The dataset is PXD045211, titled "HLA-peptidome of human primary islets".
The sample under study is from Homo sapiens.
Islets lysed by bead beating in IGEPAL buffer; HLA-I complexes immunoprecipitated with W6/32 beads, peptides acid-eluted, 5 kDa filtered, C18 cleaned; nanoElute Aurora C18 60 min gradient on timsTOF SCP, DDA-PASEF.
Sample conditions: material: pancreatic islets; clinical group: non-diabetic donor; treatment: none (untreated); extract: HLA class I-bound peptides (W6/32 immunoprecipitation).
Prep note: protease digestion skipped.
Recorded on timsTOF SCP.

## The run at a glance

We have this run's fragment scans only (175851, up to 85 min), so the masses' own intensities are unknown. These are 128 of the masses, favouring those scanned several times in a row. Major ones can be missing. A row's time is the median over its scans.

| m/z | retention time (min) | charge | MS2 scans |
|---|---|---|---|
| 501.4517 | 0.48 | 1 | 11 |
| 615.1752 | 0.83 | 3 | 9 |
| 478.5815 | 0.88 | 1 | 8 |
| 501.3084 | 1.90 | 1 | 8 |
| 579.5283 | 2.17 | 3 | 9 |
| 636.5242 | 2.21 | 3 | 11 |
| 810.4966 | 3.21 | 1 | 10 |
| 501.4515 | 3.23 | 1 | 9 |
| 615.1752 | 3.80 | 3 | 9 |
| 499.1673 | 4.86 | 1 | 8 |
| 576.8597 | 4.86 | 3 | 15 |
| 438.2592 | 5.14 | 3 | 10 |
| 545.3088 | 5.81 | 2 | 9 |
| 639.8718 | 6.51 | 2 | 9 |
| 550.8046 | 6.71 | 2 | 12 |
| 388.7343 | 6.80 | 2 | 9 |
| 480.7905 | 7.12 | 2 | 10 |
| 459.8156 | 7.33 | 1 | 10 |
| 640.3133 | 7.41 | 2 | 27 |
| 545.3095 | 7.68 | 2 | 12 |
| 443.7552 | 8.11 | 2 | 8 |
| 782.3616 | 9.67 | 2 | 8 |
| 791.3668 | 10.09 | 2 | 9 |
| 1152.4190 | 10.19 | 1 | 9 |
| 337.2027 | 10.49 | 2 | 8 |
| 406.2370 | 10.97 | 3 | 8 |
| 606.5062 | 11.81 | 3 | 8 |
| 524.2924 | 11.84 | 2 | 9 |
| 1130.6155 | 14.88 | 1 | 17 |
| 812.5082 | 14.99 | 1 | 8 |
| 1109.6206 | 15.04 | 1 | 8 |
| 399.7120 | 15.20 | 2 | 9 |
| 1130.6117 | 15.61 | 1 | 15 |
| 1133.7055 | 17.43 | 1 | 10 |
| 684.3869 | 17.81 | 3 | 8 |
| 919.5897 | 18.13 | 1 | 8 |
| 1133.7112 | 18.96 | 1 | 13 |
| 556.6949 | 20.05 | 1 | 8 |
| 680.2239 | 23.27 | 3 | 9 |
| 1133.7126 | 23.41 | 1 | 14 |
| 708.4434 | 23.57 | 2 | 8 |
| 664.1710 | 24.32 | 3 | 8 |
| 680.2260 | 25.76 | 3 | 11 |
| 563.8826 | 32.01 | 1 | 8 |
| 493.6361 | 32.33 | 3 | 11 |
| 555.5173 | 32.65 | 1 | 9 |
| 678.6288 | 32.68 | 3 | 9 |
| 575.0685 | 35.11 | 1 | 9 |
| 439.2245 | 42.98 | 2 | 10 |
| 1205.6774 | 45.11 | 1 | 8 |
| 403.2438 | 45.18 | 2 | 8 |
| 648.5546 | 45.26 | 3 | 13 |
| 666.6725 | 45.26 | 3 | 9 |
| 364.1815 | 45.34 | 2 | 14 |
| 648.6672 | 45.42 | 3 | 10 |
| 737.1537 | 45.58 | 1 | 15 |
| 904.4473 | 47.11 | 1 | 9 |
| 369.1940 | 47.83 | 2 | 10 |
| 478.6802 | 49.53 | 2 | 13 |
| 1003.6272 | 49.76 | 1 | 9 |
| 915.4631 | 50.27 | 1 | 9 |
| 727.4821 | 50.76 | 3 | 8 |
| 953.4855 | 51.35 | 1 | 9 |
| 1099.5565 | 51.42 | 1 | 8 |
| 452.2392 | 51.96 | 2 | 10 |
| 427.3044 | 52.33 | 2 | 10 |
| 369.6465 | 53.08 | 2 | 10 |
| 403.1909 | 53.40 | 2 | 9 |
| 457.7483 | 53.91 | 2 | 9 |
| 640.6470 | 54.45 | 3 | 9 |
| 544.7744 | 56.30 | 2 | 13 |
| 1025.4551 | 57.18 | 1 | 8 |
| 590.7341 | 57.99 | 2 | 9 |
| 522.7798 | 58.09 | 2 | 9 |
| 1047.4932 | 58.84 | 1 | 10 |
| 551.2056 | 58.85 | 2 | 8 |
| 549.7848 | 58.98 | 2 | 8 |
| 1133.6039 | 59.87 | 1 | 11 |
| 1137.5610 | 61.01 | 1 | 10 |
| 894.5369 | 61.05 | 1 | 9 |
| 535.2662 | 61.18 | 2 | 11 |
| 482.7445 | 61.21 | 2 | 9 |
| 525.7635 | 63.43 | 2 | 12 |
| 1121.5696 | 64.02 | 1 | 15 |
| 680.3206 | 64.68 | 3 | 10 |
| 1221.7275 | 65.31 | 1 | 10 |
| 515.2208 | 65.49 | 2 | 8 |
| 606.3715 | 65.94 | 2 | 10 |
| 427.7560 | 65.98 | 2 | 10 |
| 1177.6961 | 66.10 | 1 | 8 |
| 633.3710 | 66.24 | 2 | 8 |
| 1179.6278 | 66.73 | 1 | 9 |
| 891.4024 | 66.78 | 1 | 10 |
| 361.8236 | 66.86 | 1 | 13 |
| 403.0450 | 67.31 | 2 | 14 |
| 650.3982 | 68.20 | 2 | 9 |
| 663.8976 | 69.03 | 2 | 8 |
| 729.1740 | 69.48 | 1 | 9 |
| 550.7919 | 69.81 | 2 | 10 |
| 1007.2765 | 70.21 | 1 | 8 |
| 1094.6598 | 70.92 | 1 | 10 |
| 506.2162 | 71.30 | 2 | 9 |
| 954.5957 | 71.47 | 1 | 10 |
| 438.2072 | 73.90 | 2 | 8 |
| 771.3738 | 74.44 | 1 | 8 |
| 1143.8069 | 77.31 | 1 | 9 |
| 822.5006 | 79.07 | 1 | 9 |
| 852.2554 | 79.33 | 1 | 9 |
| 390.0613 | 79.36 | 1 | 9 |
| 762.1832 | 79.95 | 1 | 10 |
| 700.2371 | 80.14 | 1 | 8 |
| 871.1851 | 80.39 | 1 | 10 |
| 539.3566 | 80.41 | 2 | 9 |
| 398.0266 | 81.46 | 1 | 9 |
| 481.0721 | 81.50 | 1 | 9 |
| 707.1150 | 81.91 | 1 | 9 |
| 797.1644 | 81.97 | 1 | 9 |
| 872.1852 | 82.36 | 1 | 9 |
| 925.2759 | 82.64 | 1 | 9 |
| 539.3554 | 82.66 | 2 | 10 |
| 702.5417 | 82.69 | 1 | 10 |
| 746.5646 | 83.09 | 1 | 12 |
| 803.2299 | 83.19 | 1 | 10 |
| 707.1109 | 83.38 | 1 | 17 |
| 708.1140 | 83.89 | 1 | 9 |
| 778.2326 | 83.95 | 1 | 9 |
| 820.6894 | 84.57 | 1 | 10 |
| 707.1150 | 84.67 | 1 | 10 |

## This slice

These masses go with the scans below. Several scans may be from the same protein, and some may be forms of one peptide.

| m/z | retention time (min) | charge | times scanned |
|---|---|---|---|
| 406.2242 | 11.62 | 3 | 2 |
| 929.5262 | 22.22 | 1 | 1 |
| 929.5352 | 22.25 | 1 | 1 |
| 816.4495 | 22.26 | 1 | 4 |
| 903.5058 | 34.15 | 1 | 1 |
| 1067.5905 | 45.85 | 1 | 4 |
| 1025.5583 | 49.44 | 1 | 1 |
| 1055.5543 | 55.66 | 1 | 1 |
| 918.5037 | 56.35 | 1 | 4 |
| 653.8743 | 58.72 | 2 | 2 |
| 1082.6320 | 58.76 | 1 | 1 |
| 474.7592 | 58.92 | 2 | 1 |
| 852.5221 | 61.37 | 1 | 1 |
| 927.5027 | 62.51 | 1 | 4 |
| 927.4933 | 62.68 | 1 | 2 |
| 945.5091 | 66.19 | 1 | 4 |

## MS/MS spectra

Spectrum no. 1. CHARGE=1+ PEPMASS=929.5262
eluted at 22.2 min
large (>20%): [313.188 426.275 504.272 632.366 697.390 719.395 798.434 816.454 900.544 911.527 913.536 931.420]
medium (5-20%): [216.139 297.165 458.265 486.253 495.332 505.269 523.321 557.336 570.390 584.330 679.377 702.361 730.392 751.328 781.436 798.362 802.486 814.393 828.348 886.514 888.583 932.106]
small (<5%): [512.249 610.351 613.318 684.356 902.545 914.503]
Explained peaks: {"y5": 504.272, "y6 +K": 632.366, "y7 +S": 719.395, "y8 +P": 816.454, "b4": 426.275, "b5 +P": 523.321, "b6 +S": 610.351, "b7 +S": 697.390, "b8 +T": 798.434, "y5-18": 486.253, "y7-17": 702.361, "b7-18": 679.377, "b8-17": 781.436, "a5": 495.332, "prec-18": 911.527, "SK internal": 216.139, "PSK internal": 313.188, "y5+i": 505.269}
Top hit: LPSKPSSTL [firm]
Protein: Protein kinase C and casein kinase substrate in neurons protein 2 (PACSIN2, Q9UNF0)

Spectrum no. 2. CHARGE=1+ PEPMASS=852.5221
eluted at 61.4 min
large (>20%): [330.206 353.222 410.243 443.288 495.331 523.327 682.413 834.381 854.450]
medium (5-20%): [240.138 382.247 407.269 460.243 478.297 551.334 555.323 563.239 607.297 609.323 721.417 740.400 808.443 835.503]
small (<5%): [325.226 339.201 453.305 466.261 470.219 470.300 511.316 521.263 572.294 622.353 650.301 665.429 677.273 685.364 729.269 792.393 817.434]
Explained peaks: {"y3 +PTL": 330.206, "y4 +L": 443.288, "y7 +PAA": 682.413, "b4": 339.201, "b5 +A": 410.243, "b6 +L": 523.327, "b8 +PT": 721.417, "a5": 382.247, "a6": 495.331, "prec-17": 835.503, "PAA internal": 240.138, "LPAA internal": 353.222}
Top hit: GLPAALPTL [good]
Protein: Glutathione hydrolase 6 (GGT6, Q6P531)

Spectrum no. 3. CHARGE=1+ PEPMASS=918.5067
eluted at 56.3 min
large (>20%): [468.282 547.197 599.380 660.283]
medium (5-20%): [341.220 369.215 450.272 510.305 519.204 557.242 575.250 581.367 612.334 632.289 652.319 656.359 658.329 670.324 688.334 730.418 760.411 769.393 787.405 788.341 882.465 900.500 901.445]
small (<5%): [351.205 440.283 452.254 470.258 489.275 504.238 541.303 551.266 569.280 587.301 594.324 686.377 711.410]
Explained peaks: {"y6": 599.380, "y7 +M": 730.418, "b6": 575.250, "b7 +L": 688.334, "b8 +V": 787.405, "y6-18": 581.367, "b6-18": 557.242, "b7-18": 670.324, "b8-18": 769.393, "PGTL internal": 369.215, "PGTLV internal": 468.282}
Top hit: TSMPGTLVL [firm]
Protein: Intermembrane lipid transfer protein VPS13B (VPS13B, Q7Z7G8)

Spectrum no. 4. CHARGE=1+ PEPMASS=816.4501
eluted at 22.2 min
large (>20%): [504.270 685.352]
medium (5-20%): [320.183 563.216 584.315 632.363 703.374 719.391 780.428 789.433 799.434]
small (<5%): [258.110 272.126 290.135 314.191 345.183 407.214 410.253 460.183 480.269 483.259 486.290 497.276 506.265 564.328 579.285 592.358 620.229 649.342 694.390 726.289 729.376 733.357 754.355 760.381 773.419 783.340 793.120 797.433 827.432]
Compared with scan 1, this peptide measures about 113.08 Da lighter. Shared peaks include that scan's y5, y6 and y7. Shifted by that mass: scan 1's b6 to 497.276 (b5 here), b7 to 584.315 (b6 here), b8 to 685.352 (b7 here).
Explained peaks: {"y3 +STL": 320.183, "y4 +S": 407.214, "y5 +P": 504.270, "y6 +K": 632.363, "y7 +S": 719.391, "b5": 497.276, "b6 +S": 584.315, "b7 +T": 685.352, "prec-17": 799.434, "PSS internal": 272.126}
Top hit: PSKPSSTL [good]
Protein: Protein kinase C and casein kinase substrate in neurons protein 2 (PACSIN2, Q9UNF0)

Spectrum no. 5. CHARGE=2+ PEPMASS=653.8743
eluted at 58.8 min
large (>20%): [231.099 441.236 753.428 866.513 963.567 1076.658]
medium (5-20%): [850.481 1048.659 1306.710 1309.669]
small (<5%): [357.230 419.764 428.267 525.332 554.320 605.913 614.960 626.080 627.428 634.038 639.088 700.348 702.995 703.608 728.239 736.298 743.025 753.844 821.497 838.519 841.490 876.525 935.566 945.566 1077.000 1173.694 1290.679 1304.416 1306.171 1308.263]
Explained peaks: {"y2 +PD": 231.099, "y4 +PI": 441.236, "y5 +I": 554.320, "b3 +SLR": 357.230, "b4 +A": 428.267, "b7 +PLD": 753.428, "b8 +I": 866.513, "b9 +P": 963.567, "b10 +I": 1076.658, "b11 +P": 1173.694, "b9-18": 945.566, "a8": 838.519, "a9": 935.566, "a10": 1048.659}
Top hit: SLRAPLDIPIPD [firm]
Protein: Proteasome activator complex subunit 2 (PSME2, Q9UL46)

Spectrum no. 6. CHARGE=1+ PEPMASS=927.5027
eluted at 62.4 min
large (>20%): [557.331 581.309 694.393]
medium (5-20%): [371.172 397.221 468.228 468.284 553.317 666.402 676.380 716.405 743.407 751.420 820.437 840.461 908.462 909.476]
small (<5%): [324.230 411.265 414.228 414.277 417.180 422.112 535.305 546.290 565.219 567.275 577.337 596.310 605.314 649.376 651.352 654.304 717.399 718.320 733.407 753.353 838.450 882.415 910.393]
Explained peaks: {"y6": 557.331, "y7 +W": 743.407, "y8 +P": 840.461, "b3 +SPW": 371.172, "b4 +P": 468.228, "b5 +L": 581.309, "b6 +L": 694.393, "b7 +G": 751.420, "b8 +S": 838.450, "b6-18": 676.380, "b7-18": 733.407, "b8-18": 820.437, "a5": 553.317, "a6": 666.402, "prec-18": 909.476, "PLL internal": 324.230, "WPL internal": 397.221, "PLLGS internal": 468.284}
Top hit: SPWPLLGSA [firm]
Protein: Receptor-type tyrosine-protein phosphatase kappa (PTPRK, Q15262)

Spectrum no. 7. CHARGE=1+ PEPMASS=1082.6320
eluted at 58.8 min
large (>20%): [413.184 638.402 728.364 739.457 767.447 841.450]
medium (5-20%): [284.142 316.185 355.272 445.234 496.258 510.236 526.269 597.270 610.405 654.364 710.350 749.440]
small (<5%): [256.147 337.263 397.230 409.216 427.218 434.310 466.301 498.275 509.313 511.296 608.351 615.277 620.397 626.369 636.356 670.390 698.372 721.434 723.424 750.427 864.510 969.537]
Explained peaks: {"y3 +PSL": 316.185, "y4 +E": 445.234, "y6 +PW": 728.364, "y7 +L": 841.450, "b3 +KLL": 355.272, "b5 +PW": 638.402, "b6 +E": 767.447, "b7 +P": 864.510, "y4-18": 427.218, "y6-18": 710.350, "b4-18": 434.310, "b5-18": 620.397, "b6-18": 749.440, "b6-17": 750.427, "a5": 610.405, "a6": 739.457, "PW-28 internal": 256.147, "PW internal": 284.142, "LPW internal": 397.230, "PWE internal": 413.184, "PWEP internal": 510.236, "LPWE internal": 526.269, "PWEPS internal": 597.270}
Top hit: KLLPWEPSL [firm]
Protein: Glutathione hydrolase 6 (GGT6, Q6P531)

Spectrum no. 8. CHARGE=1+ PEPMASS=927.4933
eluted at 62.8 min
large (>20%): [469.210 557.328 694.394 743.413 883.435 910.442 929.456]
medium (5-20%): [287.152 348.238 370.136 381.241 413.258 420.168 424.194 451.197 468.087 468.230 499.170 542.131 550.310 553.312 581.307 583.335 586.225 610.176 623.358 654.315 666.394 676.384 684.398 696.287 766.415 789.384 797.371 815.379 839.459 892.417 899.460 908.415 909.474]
Same precursor as scan 6 and at about the same time. The peaks in common include scan 6's b4, b5, b6, y6 and y7.
Explained peaks: {"y6": 557.328, "y7 +W": 743.413, "b4": 468.230, "b5 +L": 581.307, "b6 +L": 694.394, "b6-18": 676.384, "a5": 553.312, "a6": 666.394, "prec-18": 909.474}
Top hit: SPWPLLGSA [firm]
Protein: Receptor-type tyrosine-protein phosphatase kappa (PTPRK, Q15262)

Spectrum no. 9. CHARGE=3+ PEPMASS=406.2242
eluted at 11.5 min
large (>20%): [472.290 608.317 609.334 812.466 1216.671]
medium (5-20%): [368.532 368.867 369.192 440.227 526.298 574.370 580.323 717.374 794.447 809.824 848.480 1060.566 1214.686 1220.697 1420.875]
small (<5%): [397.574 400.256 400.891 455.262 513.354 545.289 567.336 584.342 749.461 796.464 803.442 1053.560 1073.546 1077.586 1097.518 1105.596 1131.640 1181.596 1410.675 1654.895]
Explained peaks: {"y4": 472.290, "y8": 848.480, "y10 +PD": 1060.566, "b3 +RPD": 369.192, "b4 +A": 440.227, "b6 +PA": 608.317, "y4-17": 455.262, "a6": 580.323, "prec": 1216.671}
Top hit: RPDAPAHPRSL [firm]
Protein: Cryptic family protein 1B (CFC1B, P0CG36) (or a close relative)

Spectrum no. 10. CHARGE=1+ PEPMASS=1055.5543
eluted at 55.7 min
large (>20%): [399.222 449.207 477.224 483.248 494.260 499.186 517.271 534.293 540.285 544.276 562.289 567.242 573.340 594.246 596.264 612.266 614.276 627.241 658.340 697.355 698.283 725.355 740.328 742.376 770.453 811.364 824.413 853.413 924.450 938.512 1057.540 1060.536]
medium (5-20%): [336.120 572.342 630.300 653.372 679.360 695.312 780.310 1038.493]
Explained peaks: {"y4": 494.260, "b4": 399.222, "b5 +Y": 562.289, "b6 +Y": 725.355, "b7 +Q": 853.413, "b8 +A": 924.450, "y7-18": 811.364, "b5-18": 544.276, "a5": 534.293, "a6": 697.355, "GDY internal": 336.120, "LGDY internal": 449.207, "GDYY internal": 499.186}
Top hit: LLGDYYQAI [firm]
Protein: Eukaryotic translation initiation factor 3 subunit L (EIF3L, Q9Y262)

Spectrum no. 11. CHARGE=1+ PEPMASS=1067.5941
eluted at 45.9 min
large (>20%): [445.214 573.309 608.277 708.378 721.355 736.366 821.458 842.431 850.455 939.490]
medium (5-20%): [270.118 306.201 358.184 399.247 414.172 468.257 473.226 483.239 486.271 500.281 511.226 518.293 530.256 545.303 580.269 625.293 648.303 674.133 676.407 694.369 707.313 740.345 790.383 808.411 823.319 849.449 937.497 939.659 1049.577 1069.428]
Explained peaks: {"y7": 842.431, "y8 +P": 939.490, "b4": 486.271, "b5 +S": 573.309, "b6 +Y": 736.366, "b7 +I": 849.449, "b4-18": 468.257, "a5": 545.303, "a6": 708.378, "a7": 821.458, "prec-18": 1049.577, "YSY internal": 414.172, "PPYS internal": 445.214, "PYSY internal": 511.226, "PPYSY internal": 608.277, "PPYSYI internal": 721.355}
Top hit: KPPYSYISL [firm]
Protein: Hepatocyte nuclear factor 3-beta (FOXA2, Q9Y261) (or a close relative)

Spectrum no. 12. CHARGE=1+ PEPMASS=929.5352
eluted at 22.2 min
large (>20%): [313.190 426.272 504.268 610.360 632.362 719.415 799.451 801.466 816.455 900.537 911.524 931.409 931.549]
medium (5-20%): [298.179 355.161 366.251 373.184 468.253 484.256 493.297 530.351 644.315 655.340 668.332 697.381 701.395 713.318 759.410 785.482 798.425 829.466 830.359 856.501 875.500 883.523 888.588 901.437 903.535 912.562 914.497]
Same precursor as scan 1 and at about the same time. Recurring here: that scan's b4, b6, b7, b8, y5, y6 and y8.
Explained peaks: {"y5": 504.268, "y6 +K": 632.362, "y7 +S": 719.415, "y8 +P": 816.455, "b3 +LPS": 298.179, "b4 +K": 426.272, "b6 +PS": 610.360, "b7 +S": 697.381, "b8 +T": 798.425, "y7-18": 701.395, "y8-17": 799.451, "prec-18": 911.524, "PSK internal": 313.190}
Top hit: LPSKPSSTL [firm]
Protein: Protein kinase C and casein kinase substrate in neurons protein 2 (PACSIN2, Q9UNF0)

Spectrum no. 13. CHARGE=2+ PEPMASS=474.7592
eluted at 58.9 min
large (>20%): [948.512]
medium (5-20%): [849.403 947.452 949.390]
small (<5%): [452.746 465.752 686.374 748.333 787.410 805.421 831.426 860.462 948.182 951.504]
Explained peaks: no ion series assigned
Top hit: no confident match

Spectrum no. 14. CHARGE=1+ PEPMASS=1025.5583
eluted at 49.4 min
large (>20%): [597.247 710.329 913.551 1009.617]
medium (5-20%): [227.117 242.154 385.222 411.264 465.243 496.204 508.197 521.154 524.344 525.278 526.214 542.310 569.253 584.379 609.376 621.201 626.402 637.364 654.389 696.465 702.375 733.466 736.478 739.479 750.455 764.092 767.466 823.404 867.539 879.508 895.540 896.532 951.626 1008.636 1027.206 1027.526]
Explained peaks: {"y8": 896.532, "b4": 526.214, "b5 +A": 597.247, "b6 +L": 710.329, "b7 +L": 823.404, "y8-17": 879.508, "b4-18": 508.197, "a5": 569.253}
Top hit: EQMHALLAI [good]
Protein: Eukaryotic translation initiation factor 3 subunit L (EIF3L, Q9Y262)

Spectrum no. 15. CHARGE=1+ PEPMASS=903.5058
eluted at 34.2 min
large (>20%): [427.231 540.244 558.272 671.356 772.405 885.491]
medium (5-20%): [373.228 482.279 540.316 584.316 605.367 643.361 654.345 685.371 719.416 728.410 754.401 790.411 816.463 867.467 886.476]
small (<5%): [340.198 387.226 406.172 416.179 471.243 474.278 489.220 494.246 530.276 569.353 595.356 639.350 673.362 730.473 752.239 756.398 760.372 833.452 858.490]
Explained peaks: {"y5": 605.367, "y6 +N": 719.416, "y7 +P": 816.463, "b4": 427.231, "b5 +M": 558.272, "b6 +L": 671.356, "b7 +T": 772.405, "a5": 530.276, "a6": 643.361, "prec-18": 885.491, "prec-17": 886.476, "PNK internal": 340.198, "KML internal": 373.228, "PNKM internal": 471.243, "KMLT internal": 474.278, "PNKML internal": 584.316, "PNKMLT internal": 685.371}
Top hit: SPNKMLTL [firm]
Protein: Hepatocyte nuclear factor 3-beta (FOXA2, Q9Y261)

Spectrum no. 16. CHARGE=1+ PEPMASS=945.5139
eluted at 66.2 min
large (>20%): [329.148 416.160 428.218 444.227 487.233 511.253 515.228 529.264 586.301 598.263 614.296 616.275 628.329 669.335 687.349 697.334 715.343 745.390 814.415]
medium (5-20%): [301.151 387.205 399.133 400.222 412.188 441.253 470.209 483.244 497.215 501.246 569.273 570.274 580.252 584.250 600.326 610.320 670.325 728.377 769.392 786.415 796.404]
Explained peaks: {"y7": 745.390, "b3 +SLW": 387.205, "b4 +G": 444.227, "b5 +G": 501.246, "b6 +D": 616.275, "b7 +V": 715.343, "b8 +V": 814.415, "b5-18": 483.244, "b6-18": 598.263, "b7-18": 697.334, "b8-18": 796.404, "a7": 687.349, "a8": 786.415, "GGDV internal": 329.148, "WGGD internal": 416.160}
Top hit: SLWGGDVVL [firm]
Protein: Intermembrane lipid transfer protein VPS13B (VPS13B, Q7Z7G8)

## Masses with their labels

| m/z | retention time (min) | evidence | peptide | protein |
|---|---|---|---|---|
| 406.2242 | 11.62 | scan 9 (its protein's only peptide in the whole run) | RPDAPAHPRSL | CFC1B (or a close relative) (rests on one peptide) |
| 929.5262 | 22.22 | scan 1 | LPSKPSSTL | PACSIN2 |
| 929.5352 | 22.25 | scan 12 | LPSKPSSTL | PACSIN2 |
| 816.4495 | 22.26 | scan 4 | PSKPSSTL | PACSIN2 |
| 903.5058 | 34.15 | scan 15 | SPNKMLTL | FOXA2 |
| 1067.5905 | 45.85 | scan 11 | KPPYSYISL | FOXA2 (or a close relative) |
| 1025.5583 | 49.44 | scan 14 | EQMHALLAI | EIF3L |
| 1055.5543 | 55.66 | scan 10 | LLGDYYQAI | EIF3L |
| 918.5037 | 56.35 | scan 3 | TSMPGTLVL | VPS13B |
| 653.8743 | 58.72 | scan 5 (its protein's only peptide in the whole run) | SLRAPLDIPIPD | PSME2 (rests on one peptide) |
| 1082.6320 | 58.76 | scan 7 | KLLPWEPSL | GGT6 |
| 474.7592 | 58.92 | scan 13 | unknown | - |
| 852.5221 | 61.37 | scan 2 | GLPAALPTL | GGT6 |
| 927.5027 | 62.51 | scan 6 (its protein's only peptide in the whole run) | SPWPLLGSA | PTPRK (rests on one peptide) |
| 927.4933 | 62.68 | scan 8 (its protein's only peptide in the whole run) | SPWPLLGSA | PTPRK (rests on one peptide) |
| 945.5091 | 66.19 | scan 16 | SLWGGDVVL | VPS13B |

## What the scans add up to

- Scans 1, 4 and 12: 2 peptides of Protein kinase C and casein kinase substrate in neurons protein 2 (PACSIN2, Q9UNF0). These scans cover residues 337-345 of its 486 residues.
- Scans 2 and 7: 2 peptides of Glutathione hydrolase 6 (GGT6, Q6P531). These scans cover residues 12-20 and 178-186 of its 493 residues.
- Scans 3 and 16: 2 peptides of Intermembrane lipid transfer protein VPS13B (VPS13B, Q7Z7G8). These scans cover residues 29-37 and 1108-1116 of its 4022 residues.
- Scans 10 and 14: 2 peptides of Eukaryotic translation initiation factor 3 subunit L (EIF3L, Q9Y262). These scans cover residues 283-291 and 365-373 of its 564 residues.
- Scans 11 and 15: 2 peptides of Hepatocyte nuclear factor 3-beta (FOXA2, Q9Y261). These scans cover residues 159-167 and 175-182 of its 457 residues. 1 of the peptides could also come from a close relative.